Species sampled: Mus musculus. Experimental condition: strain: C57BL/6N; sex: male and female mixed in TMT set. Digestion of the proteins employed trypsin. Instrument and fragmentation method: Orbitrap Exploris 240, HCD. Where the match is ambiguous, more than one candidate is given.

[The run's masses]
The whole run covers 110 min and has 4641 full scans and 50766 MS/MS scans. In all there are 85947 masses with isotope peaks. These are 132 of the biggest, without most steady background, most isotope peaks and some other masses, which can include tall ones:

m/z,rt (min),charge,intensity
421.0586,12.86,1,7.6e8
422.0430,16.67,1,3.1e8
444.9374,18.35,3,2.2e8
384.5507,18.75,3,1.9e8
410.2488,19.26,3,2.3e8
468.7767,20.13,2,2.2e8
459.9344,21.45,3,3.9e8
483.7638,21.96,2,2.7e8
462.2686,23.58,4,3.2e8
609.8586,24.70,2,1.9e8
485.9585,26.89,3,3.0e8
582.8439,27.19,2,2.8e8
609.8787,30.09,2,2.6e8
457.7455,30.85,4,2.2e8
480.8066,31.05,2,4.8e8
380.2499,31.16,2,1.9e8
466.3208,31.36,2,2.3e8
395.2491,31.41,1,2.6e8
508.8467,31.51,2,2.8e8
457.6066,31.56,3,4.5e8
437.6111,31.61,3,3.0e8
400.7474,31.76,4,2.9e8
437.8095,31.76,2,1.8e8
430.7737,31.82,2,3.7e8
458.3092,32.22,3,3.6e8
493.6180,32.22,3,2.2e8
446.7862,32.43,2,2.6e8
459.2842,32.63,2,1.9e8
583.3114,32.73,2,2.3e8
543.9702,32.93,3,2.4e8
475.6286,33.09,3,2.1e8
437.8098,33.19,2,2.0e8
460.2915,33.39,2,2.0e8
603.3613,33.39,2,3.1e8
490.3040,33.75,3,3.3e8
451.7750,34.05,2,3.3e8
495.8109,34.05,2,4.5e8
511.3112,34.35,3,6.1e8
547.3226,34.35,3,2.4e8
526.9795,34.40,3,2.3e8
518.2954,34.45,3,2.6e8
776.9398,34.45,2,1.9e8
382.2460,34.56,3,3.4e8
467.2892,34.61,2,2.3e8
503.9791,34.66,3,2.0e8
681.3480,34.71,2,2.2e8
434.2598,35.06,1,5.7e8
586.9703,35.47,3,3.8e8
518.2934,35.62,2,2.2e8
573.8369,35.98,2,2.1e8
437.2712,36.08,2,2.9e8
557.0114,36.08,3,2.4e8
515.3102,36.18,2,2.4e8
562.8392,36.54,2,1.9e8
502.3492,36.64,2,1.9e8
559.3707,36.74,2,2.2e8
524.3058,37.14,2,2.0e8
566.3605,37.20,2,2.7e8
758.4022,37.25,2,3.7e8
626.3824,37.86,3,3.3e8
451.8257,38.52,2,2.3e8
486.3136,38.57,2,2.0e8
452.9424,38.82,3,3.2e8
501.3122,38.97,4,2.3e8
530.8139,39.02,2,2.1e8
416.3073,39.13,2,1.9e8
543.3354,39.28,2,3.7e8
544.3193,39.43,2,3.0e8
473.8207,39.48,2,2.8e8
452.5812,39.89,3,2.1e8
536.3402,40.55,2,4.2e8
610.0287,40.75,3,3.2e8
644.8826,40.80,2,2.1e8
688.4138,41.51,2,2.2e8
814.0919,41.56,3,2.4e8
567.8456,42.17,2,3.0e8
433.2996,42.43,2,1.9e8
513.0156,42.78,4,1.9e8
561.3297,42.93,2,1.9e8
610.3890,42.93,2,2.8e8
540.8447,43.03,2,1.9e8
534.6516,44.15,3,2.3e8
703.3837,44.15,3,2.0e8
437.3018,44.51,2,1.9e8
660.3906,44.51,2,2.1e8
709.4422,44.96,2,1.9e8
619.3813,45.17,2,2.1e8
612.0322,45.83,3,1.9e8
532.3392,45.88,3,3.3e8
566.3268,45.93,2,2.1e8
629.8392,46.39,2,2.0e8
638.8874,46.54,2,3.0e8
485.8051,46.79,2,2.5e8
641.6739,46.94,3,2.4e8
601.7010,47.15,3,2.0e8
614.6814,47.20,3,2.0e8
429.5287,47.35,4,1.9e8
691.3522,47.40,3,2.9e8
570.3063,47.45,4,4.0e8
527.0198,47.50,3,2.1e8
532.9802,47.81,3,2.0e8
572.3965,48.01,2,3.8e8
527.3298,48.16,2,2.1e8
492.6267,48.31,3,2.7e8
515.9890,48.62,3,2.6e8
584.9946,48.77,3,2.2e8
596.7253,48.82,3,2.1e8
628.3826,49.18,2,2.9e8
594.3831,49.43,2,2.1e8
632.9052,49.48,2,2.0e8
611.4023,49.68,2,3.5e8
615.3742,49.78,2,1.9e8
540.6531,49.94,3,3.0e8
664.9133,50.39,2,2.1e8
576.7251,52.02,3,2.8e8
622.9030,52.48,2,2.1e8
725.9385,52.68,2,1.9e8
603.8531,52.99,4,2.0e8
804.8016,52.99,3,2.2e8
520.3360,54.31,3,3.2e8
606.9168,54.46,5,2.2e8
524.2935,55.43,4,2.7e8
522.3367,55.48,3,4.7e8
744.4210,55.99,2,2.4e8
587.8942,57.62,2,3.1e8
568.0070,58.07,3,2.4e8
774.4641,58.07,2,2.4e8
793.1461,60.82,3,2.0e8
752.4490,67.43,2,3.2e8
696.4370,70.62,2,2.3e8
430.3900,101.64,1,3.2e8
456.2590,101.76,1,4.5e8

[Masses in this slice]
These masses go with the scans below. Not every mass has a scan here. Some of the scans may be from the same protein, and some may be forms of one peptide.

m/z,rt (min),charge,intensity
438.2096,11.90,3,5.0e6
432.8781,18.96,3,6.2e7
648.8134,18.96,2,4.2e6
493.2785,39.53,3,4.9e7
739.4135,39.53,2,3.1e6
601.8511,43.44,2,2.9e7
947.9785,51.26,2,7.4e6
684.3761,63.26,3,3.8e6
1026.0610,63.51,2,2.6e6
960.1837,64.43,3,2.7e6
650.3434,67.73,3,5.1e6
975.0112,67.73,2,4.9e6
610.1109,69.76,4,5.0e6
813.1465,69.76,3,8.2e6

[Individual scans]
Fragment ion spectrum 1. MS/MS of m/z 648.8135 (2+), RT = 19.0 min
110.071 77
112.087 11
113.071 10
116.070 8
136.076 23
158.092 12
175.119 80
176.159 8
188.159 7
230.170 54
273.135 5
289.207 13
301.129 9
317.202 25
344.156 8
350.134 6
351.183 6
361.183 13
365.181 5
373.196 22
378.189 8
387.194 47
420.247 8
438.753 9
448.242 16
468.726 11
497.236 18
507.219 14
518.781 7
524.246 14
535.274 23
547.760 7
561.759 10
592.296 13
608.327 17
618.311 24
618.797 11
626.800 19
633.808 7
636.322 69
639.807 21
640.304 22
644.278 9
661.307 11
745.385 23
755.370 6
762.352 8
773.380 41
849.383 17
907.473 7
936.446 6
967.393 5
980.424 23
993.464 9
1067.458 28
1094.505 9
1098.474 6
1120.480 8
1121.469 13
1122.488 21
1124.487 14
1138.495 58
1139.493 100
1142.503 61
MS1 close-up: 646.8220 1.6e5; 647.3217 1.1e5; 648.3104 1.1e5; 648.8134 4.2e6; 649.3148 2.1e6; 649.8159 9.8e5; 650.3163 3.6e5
Peak annotations: 175.119 [y1 +R] | 361.183 [y3 +GE] | 524.246 [y4 +Y] | 661.307 [y5 +H] | 762.352 [y6 +T] | 849.383 [y7 +S] | 980.424 [y8 +M] | 317.202 [b1 +[TMT6plex]-S] | 448.242 [b2 +M] | 535.274 [b3 +S] | 636.322 [b4 +T] | 773.380 [b5 +H] | 387.194 [b5 2+] | 936.446 [b6 +Y] | 468.726 [b6 2+] | 993.464 [b7 +G] | 497.236 [b7 2+] | 561.759 [b8 2+ +E] | 158.092 [y1-NH3] | 344.156 [y3-NH3] | 507.219 [y4-NH3] | 644.278 [y5-NH3] | 618.311 [b4-H2O] | 755.370 [b5-H2O] | 378.189 [b5-H2O 2+] | 289.207 [a1] | 420.247 [a2] | 608.327 [a4] | 745.385 [a5] | 639.807 [p-H2O 2+] | 640.304 [p-NH3 2+] | 273.135 [HY-CO internal] | 301.129 [HY internal] | 350.134 [YGE internal] | 110.071 [Imm-H] | 112.087 [Imm-R-NH3] | 136.076 [Imm-Y] | 230.170 [tag ion]
Candidate: [TMT6plex]-SMSTHYGER
Match confidence: very high, 99%

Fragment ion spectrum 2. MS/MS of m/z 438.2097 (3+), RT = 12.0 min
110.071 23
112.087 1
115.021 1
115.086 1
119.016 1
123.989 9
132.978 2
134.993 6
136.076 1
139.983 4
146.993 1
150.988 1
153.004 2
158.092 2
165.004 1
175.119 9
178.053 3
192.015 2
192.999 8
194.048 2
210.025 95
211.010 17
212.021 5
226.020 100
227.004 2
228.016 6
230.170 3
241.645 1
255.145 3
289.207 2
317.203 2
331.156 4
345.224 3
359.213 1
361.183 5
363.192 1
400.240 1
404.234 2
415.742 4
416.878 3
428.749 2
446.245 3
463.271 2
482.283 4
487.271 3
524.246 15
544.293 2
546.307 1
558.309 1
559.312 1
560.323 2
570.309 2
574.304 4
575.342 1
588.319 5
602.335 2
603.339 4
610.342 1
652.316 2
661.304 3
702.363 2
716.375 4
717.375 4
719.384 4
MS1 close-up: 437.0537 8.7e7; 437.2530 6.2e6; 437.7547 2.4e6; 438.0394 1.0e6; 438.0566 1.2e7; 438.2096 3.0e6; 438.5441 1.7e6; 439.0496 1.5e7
Against scan 1, this peptide measures about 15.99 Da heavier. Shared peaks include scan 1's b1, y1, y3, y4 and y5. Moved by the same mass: scan 1's b4 to 652.316.
Peak annotations: 175.119 [y1 +R] | 361.183 [y3 +GE] | 524.246 [y4 +Y] | 661.304 [y5 +H] | 331.156 [y5 2+] | 317.203 [b1 +[TMT6plex]-S] | 652.316 [b4 +M[Oxidation]ST] | 158.092 [y1-NH3] | 400.240 [b2-CH4SO] | 487.271 [b3-CH4SO] | 588.319 [b4-CH4SO] | 289.207 [a1] | 416.878 [p-CH4SO 3+] | 110.071 [Imm-H] | 112.087 [Imm-R-NH3] | 136.076 [Imm-Y] | 230.170 [tag ion]
Candidate: [TMT6plex]-SM[Oxidation]STHYGER
Match confidence: very high, 99%
Probably co-isolated: [TMT6plex]-ESQQQHGLR (3+, m/z 437.90): 345.224 [y3] | 446.245 [b2] | 482.283 [y4] | 574.304 [b3] | 610.342 [y5] | 702.363 [b4]

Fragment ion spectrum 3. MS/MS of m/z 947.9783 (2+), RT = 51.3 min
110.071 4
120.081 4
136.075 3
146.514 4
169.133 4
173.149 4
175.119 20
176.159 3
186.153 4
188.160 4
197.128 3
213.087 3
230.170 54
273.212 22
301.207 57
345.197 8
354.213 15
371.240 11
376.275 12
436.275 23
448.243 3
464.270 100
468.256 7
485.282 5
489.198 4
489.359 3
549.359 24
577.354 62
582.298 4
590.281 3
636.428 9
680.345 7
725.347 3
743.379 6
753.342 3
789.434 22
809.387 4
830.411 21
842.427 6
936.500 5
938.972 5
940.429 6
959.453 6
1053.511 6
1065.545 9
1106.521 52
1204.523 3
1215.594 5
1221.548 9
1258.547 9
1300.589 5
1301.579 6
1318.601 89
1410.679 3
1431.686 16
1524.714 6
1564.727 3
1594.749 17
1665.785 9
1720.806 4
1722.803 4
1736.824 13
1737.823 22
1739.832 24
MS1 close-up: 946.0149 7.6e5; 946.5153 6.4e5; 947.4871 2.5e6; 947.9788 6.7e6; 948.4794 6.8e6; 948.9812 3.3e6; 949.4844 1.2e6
Peak annotations: 175.119 [y1 +R] | 371.240 [y3 +PV] | 485.282 [y4 +N] | 743.379 [y7 +GSN] | 830.411 [y8 +S] | 959.453 [y9 +E] | 1106.521 [y10 +F] | 1221.548 [y11 +D] | 1318.601 [y12 +P] | 1431.686 [y13 +L] | 1594.749 [y14 +Y] | 301.207 [b1 +[TMT6plex]-A] | 464.270 [b2 +Y] | 577.354 [b3 +L] | 789.434 [b5 +PD] | 936.500 [b6 +F] | 1065.545 [b7 +E] | 1410.679 [b11] | 1524.714 [b12 +N] | 354.213 [y3-NH3] | 468.256 [y4-NH3] | 582.298 [y5-NH3] | 1204.523 [y11-NH3] | 1300.589 [y12-H2O] | 1301.579 [y12-NH3] | 273.212 [a1] | 436.275 [a2] | 549.359 [a3] | 938.972 [p-H2O 2+] | 169.133 [PV-CO internal] | 197.128 [PV internal] | 213.087 [PD internal] | 489.198 [PDFE internal] | 120.081 [Imm-F] | 136.075 [Imm-Y] | 230.170 [tag ion]
Candidate: [TMT6plex]-AYLPDFESGSNNPVR
Match confidence: very high, 99%
Probably co-isolated: [TMT6plex]-DMGGYSTTTDFIK[TMT6plex] (2+, m/z 947.49): 376.275 [y1] | 489.359 [y2] | 590.281 [b4] | 636.428 [y3] | 753.342 [b5] | 1258.547 [b10]

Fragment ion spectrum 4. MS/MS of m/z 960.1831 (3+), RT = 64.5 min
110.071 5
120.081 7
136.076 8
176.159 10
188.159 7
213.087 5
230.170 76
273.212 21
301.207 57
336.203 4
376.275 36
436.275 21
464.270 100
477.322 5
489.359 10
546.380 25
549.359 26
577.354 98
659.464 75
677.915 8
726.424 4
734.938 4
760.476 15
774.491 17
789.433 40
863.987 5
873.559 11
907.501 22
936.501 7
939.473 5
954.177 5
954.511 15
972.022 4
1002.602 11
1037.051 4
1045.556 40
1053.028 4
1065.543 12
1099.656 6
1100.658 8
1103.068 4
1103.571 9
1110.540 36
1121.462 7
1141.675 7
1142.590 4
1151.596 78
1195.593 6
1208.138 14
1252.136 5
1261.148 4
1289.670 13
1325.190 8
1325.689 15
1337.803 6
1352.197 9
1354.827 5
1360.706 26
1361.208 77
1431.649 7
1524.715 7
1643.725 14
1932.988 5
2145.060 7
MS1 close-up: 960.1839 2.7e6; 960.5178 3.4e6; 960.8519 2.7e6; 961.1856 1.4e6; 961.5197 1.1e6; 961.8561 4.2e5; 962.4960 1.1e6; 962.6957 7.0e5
Relative to scan 3, this peptide measures about 983.59 Da heavier. Shared peaks include that scan's b1, b2, b3, b5, b6, b7 and b12. Moved by the same mass: that scan's y3 to 1354.827 (y10 here).
Peak annotations: 376.275 [y1 +K[TMT6plex]] | 489.359 [y2 +L] | 546.380 [y3 +G] | 659.464 [y4 +L] | 774.491 [y5 +D] | 873.559 [y6 +V] | 1002.602 [y7 +E] | 1354.827 [y10 +PVR] | 677.915 [y10 2+] | 734.938 [y11 2+ +N] | 863.987 [y14 2+ +GSN] | 907.501 [y15 2+ +S] | 972.022 [y16 2+ +E] | 1045.556 [y17 2+ +F] | 1103.068 [y18 2+ +D] | 1151.596 [y19 2+ +P] | 1208.138 [y20 2+ +L] | 1289.670 [y21 2+ +Y] | 301.207 [b1 +[TMT6plex]-A] | 464.270 [b2 +Y] | 577.354 [b3 +L] | 789.433 [b5 +PD] | 936.501 [b6 +F] | 1065.543 [b7 +E] | 1524.715 [b12] | 1053.028 [b17 2+] | 1110.540 [b18 2+ +D] | 1195.593 [b20 2+ +LG] | 1252.136 [b21 2+ +L] | 1141.675 [y8-NH3] | 1337.803 [y10-NH3] | 726.424 [y11-NH3 2+] | 1037.051 [y17-NH3 2+] | 1142.590 [y19-H2O 2+] | 273.212 [a1] | 436.275 [a2] | 549.359 [a3] | 954.177 [p-H2O 3+] | 954.511 [p-NH3 3+] | 213.087 [PD internal] | 120.081 [Imm-F] | 136.076 [Imm-Y] | 230.170 [tag ion] | 1103.571 [y18 2+ isotope]
Candidate: [TMT6plex]-AYLPDFESGSNNPVREVDLGLK[TMT6plex]
Match confidence: very high, 99%

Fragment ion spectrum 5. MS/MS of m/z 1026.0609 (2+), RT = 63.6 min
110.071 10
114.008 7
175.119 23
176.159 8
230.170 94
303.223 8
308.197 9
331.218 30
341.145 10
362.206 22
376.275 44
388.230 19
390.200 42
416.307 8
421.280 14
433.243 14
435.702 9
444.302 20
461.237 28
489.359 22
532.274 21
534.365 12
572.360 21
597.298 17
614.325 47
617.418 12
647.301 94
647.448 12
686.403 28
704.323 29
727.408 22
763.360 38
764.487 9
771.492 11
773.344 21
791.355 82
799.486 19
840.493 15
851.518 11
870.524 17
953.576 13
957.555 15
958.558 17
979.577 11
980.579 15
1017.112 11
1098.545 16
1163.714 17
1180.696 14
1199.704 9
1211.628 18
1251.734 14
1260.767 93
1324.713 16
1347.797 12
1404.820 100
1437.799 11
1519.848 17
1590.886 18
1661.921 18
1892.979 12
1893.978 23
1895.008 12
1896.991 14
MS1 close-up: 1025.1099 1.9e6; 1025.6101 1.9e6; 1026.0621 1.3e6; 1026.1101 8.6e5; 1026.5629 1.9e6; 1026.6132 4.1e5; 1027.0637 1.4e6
Peak annotations: 175.119 [y1 +R] | 388.230 [y3 +NV] | 614.325 [y5 +PE] | 727.408 [y6 +L] | 840.493 [y7 +L] | 953.576 [y8 +L] | 1163.714 [y10 +PL] | 1260.767 [y11 +P] | 1347.797 [y12 +S] | 1404.820 [y13 +G] | 1519.848 [y14 +D] | 1590.886 [y15 +A] | 1661.921 [y16 +A] | 390.200 [b1 +[TMT6plex]-C[Carbamidomethyl]] | 461.237 [b2 +A] | 532.274 [b3 +A] | 647.301 [b4 +D] | 704.323 [b5 +G] | 791.355 [b6 +S] | 1098.545 [b9 +PPL] | 1211.628 [b10 +L] | 1324.713 [b11 +L] | 1437.799 [b12 +L] | 597.298 [y5-NH3] | 773.344 [b6-H2O] | 362.206 [a1] | 433.243 [a2] | 763.360 [a6] | 308.197 [PPL internal] | 341.145 [PEN internal] | 421.280 [PPLL internal] | 534.365 [PPLLL internal] | 647.448 [PPLLLL internal] | 230.170 [tag ion]
Candidate: [TMT6plex]-C[Carbamidomethyl]AADGSPPLLLLPENVR
Match confidence: very high, 99%
Probably co-isolated: [TMT6plex]-TIQNLASIQSFQIK[TMT6plex] (2+, m/z 1025.11): 376.275 [y1] | 444.302 [b2] | 489.359 [y2] | 572.360 [b3] | 617.418 [y3] | 686.403 [b4] | 764.487 [y4] | 799.486 [b5] | 851.518 [y5] | 870.524 [b6] | 957.555 [b7] | 979.577 [y6]

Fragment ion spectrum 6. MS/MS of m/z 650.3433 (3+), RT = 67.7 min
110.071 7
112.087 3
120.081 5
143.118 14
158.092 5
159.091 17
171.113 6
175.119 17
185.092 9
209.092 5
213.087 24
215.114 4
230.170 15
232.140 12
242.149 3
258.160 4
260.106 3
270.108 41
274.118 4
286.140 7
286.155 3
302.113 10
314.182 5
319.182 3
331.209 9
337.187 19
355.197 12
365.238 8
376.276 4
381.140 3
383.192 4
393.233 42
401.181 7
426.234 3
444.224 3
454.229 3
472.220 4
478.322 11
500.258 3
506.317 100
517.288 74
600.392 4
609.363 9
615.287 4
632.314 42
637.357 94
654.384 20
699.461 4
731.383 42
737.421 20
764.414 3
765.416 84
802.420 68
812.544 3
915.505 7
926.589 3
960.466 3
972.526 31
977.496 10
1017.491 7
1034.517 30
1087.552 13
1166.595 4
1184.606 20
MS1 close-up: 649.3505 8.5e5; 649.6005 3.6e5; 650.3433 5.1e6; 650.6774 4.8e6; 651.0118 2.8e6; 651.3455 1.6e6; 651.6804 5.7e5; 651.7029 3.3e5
Peak annotations: 175.119 [y1 +R] | 232.140 [y2 +G] | 331.209 [y3 +V] | 517.288 [y4 +W] | 632.314 [y5 +D] | 731.383 [y6 +V] | 802.420 [y7 +A] | 915.505 [y8 +L] | 972.526 [y9 +G] | 1087.552 [y10 +D] | 1184.606 [y11 +P] | 393.233 [b1 +[TMT6plex]-Y] | 506.317 [b2 +L] | 637.357 [b3 +M] | 765.416 [b4 +Q] | 977.496 [b6 +PD] | 1034.517 [b7 +G] | 158.092 [y1-NH3] | 215.114 [y2-NH3] | 314.182 [y3-NH3] | 500.258 [y4-NH3] | 615.287 [y5-NH3] | 1166.595 [y11-H2O] | 960.466 [b6-NH3] | 1017.491 [b7-NH3] | 365.238 [a1] | 478.322 [a2] | 609.363 [a3] | 737.421 [a4] | 143.118 [GL-CO internal] | 171.113 [GL internal] | 185.092 [PD-CO internal] | 213.087 [PD internal] | 242.149 [GLA internal] | 258.160 [WV-CO internal] | 260.106 [MQ internal] | 270.108 [PDG internal] | 274.118 [DW-CO internal] | 286.140 [DGL internal] | 286.155 [WV internal] | 302.113 [DW internal] | 383.192 [PDGL internal] | 401.181 [VDW internal] | 454.229 [PDGLA internal] | 472.220 [AVDW internal] | 112.087 [Imm-R-NH3] | 159.091 [Imm-W] | 230.170 [tag ion]
Candidate: [TMT6plex]-YLMQPDGLAVDWVGR
Match confidence: very high, 99%

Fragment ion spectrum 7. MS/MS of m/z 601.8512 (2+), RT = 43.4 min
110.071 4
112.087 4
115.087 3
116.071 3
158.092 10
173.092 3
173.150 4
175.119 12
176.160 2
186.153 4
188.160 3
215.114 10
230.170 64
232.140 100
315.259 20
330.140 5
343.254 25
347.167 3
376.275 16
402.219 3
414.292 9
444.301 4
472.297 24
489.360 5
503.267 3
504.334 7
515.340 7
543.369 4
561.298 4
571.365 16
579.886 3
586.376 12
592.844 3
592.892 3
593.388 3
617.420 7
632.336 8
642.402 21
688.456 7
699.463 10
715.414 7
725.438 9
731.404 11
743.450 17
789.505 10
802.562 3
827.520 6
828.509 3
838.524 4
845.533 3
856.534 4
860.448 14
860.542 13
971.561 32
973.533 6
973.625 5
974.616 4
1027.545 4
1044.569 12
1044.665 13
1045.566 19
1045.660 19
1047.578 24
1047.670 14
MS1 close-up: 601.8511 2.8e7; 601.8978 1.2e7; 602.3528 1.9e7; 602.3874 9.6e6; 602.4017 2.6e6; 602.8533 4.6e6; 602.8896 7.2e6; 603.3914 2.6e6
Peak annotations: 175.119 [y1 +R] | 232.140 [y2 +G] | 347.167 [y3 +D] | 561.298 [y5 +TL] | 632.336 [y6 +A] | 731.404 [y7 +V] | 860.448 [y8 +E] | 343.254 [b1 +[TMT6plex]-I] | 472.297 [b2 +E] | 571.365 [b3 +V] | 642.402 [b4 +A] | 743.450 [b5 +T] | 856.534 [b6 +L] | 971.561 [b7 +D] | 158.092 [y1-NH3] | 215.114 [y2-NH3] | 330.140 [y3-NH3] | 725.438 [b5-H2O] | 838.524 [b6-H2O] | 315.259 [a1] | 444.301 [a2] | 543.369 [a3] | 592.844 [p-H2O 2+] | 173.092 [AT internal] | 112.087 [Imm-R-NH3] | 230.170 [tag ion]
Candidate: [TMT6plex]-IEVATLDGR
Match confidence: very high, 99%
Probably co-isolated: [TMT6plex]-LATALQK[TMT6plex] (2+, m/z 601.90): 376.275 [y1] | 414.292 [b2] | 504.334 [y2] | 515.340 [b3] | 586.376 [b4] | 617.420 [y3] | 688.456 [y4] | 699.463 [b5] | 789.505 [y5] | 827.520 [b6] | 860.542 [y6]

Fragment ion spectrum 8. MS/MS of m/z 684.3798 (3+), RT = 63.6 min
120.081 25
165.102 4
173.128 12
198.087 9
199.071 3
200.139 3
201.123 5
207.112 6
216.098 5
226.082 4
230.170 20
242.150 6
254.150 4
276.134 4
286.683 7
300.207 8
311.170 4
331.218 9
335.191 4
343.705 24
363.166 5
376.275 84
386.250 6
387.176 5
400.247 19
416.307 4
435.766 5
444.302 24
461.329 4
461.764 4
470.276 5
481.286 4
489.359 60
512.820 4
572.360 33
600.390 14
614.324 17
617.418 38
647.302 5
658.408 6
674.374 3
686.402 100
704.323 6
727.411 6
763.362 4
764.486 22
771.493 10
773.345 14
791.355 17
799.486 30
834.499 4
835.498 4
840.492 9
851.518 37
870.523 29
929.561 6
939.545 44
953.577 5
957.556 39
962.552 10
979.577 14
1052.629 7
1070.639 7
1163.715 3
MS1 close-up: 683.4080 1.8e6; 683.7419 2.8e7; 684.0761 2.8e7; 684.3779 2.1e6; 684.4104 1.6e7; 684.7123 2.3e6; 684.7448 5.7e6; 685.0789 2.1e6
The same neutral mass as scan 5, in a different charge state and at about the same time. Shared peaks include scan 5's b4, b5, b6, y5, y6, y7, y8 and y10.
Peak annotations: 614.324 [y5] | 727.411 [y6 +L] | 840.492 [y7 +L] | 953.577 [y8 +L] | 1163.715 [y10 +PL] | 647.302 [b4] | 704.323 [b5 +G] | 791.355 [b6 +S] | 773.345 [b6-H2O] | 763.362 [a6] | 230.170 [tag ion]
Candidate: [TMT6plex]-C[Carbamidomethyl]AADGSPPLLLLPENVR
Match confidence: high, 90%
Probably co-isolated: [TMT6plex]-TIQNLASIQSFQIK[TMT6plex] (3+, m/z 683.74): 376.275 [y1] | 444.302 [b2] | 489.359 [y2] | 572.360 [b3] | 617.418 [y3] | 686.402 [b4] | 764.486 [y4] | 799.486 [b5] | 851.518 [y5] | 870.523 [b6] | 957.556 [b7] | 979.577 [y6] | 1070.639 [b8]

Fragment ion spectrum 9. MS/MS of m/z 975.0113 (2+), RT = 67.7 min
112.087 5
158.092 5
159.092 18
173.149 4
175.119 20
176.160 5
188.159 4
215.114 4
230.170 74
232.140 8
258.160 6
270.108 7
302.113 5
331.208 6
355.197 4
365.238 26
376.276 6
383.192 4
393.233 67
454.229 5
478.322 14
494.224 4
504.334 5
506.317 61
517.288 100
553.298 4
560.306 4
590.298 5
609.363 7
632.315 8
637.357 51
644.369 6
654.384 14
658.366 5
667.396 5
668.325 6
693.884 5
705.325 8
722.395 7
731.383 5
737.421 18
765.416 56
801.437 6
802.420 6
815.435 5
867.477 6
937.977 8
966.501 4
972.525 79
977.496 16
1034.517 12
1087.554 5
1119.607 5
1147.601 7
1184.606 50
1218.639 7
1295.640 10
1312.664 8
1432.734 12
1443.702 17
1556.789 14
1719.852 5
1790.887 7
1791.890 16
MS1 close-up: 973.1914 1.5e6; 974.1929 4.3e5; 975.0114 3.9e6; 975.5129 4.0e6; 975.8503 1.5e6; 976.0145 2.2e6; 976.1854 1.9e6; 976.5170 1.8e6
The same neutral mass as scan 6, in a different charge state and at about the same time. The peaks in common include that scan's y3, y4, y5, y6, y7, y9, y10 and y11.
Peak annotations: 175.119 [y1 +R] | 232.140 [y2 +G] | 331.208 [y3 +V] | 517.288 [y4 +W] | 632.315 [y5 +D] | 731.383 [y6 +V] | 802.420 [y7 +A] | 972.525 [y9 +GL] | 1087.554 [y10 +D] | 1184.606 [y11 +P] | 1312.664 [y12 +Q] | 1443.702 [y13 +M] | 1556.789 [y14 +L] | 393.233 [b1 +[TMT6plex]-Y] | 506.317 [b2 +L] | 637.357 [b3 +M] | 765.416 [b4 +Q] | 977.496 [b6 +PD] | 1034.517 [b7 +G] | 1147.601 [b8 +L] | 1218.639 [b9 +A] | 1432.734 [b11 +VD] | 158.092 [y1-NH3] | 215.114 [y2-NH3] | 1295.640 [y12-NH3] | 365.238 [a1] | 478.322 [a2] | 609.363 [a3] | 737.421 [a4] | 1119.607 [a8] | 966.501 [p-NH3 2+] | 270.108 [PDG internal] | 302.113 [DW internal] | 383.192 [PDGL internal] | 454.229 [PDGLA internal] | 553.298 [PDGLAV internal] | 112.087 [Imm-R-NH3] | 159.092 [Imm-W] | 230.170 [tag ion]
Candidate: [TMT6plex]-YLMQPDGLAVDWVGR
Match confidence: very high, 99%

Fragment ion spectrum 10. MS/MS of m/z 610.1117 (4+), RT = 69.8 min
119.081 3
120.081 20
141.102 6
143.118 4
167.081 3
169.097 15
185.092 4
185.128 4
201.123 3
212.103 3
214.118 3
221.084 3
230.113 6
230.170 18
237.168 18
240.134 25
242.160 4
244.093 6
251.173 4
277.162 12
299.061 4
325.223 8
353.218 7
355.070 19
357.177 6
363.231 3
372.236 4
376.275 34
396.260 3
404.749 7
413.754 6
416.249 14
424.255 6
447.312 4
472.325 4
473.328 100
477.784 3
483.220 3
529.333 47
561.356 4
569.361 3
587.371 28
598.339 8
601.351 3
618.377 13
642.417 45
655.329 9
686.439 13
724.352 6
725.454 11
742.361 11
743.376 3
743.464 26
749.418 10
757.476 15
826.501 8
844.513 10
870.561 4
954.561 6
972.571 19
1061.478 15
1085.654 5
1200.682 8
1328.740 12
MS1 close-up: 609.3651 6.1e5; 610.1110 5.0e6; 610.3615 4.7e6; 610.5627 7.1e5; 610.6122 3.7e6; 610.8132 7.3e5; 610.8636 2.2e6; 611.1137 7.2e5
Peak annotations: 376.275 [y1 +K[TMT6plex]] | 473.328 [y2 +P] | 237.168 [y2 2+] | 587.371 [y3 +N] | 686.439 [y4 +V] | 757.476 [y5 +A] | 870.561 [y6 +I] | 416.249 [b1 +[TMT6plex]-W] | 529.333 [b2 +L] | 642.417 [b3 +I] | 743.464 [b4 +T] | 844.513 [b5 +T] | 972.571 [b6 +Q] | 1085.654 [b7 +L] | 1200.682 [b8 +D] | 1328.740 [b9 +Q] | 569.361 [y3-H2O] | 725.454 [b4-H2O] | 826.501 [b5-H2O] | 954.561 [b6-H2O] | 141.102 [PA-CO internal] | 169.097 [PA internal] | 185.128 [AI internal] | 212.103 [NP internal] | 214.118 [VN internal] | 230.113 [TQ internal] | 240.134 [PAA internal] | 244.093 [DQ internal] | 353.218 [PAAI internal] | 357.177 [QLD internal] | 424.255 [PAAIA internal] | 230.170 [tag ion]
Candidate: [TMT6plex]-WLITTQLDQPAAIAVNPK[TMT6plex]
Match confidence: very high, 99%
Probably co-isolated: [TMT6plex]-YFDSFGDLSSASAIMGNAK[TMT6plex] (4+, m/z 610.56): 447.312 [y2] | 561.356 [y3] | 618.377 [y4] | 655.329 [b3] | 742.361 [b4] | 749.418 [y5] | 1061.478 [b7]

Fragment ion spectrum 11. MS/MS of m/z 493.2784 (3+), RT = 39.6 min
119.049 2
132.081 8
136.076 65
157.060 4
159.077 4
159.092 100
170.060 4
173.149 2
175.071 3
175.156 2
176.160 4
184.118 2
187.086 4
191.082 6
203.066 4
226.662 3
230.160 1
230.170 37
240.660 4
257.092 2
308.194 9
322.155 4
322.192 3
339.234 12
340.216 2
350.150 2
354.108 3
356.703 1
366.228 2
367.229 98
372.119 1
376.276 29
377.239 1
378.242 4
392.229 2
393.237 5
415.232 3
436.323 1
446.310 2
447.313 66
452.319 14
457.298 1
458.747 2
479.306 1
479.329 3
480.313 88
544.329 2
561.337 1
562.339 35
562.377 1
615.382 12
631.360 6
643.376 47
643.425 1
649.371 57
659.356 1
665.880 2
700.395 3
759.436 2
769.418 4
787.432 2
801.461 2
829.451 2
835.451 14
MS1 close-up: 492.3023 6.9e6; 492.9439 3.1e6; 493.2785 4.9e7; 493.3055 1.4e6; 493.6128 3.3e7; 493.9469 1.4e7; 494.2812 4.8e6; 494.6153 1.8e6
Peak annotations: 376.276 [y1 +K[TMT6plex]] | 447.313 [y2 +A] | 562.339 [y3 +D] | 649.371 [y4 +S] | 835.451 [y5 +W] | 367.229 [b1 +[TMT6plex]-H] | 184.118 [b1 2+] | 480.313 [b2 +I] | 240.660 [b2 2+] | 643.376 [b3 +Y] | 322.192 [b3 2+] | 829.451 [b4 +W] | 415.232 [b4 2+] | 458.747 [b5 2+ +S] | 544.329 [y3-H2O] | 631.360 [y4-H2O] | 339.234 [a1] | 452.319 [a2] | 615.382 [a3] | 801.461 [a4] | 175.071 [SD-CO internal] | 203.066 [SD internal] | 322.155 [YW-CO internal] | 350.150 [YW internal] | 136.076 [Imm-Y] | 159.092 [Imm-W] | 230.170 [tag ion]
Candidate: [TMT6plex]-HIYWSDAK[TMT6plex]
Match confidence: very high, 99%

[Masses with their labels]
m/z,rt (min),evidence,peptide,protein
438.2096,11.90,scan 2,[TMT6plex]-SM[Oxidation]STHYGER,Lrp2
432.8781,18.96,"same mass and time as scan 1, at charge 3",[TMT6plex]-SMSTHYGER,Lrp2
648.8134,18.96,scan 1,[TMT6plex]-SMSTHYGER,Lrp2
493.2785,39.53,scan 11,[TMT6plex]-HIYWSDAK[TMT6plex],Lrp2
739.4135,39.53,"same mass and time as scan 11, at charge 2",[TMT6plex]-HIYWSDAK[TMT6plex],Lrp2
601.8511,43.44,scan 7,[TMT6plex]-IEVATLDGR,Lrp2
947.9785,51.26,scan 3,[TMT6plex]-AYLPDFESGSNNPVR,Lrp2
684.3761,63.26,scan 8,[TMT6plex]-C[Carbamidomethyl]AADGSPPLLLLPENVR,Lrp2
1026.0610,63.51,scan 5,[TMT6plex]-C[Carbamidomethyl]AADGSPPLLLLPENVR,Lrp2
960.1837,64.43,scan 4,[TMT6plex]-AYLPDFESGSNNPVREVDLGLK[TMT6plex],Lrp2
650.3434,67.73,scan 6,[TMT6plex]-YLMQPDGLAVDWVGR,Lrp2
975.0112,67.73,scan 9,[TMT6plex]-YLMQPDGLAVDWVGR,Lrp2
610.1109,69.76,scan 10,[TMT6plex]-WLITTQLDQPAAIAVNPK[TMT6plex],Lrp2
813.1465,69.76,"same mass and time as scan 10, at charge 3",[TMT6plex]-WLITTQLDQPAAIAVNPK[TMT6plex],Lrp2

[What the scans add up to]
- Scans 1, 2, 3, 4, 5, 6, 7, 8, 9, 10 and 11: 8 peptides of Low-density lipoprotein receptor-related protein 2 (Lrp2, A2ARV4). These scans cover residues 4040-4065, 4120-4164, 4168-4176 and 4180-4197 of its 4660 residues.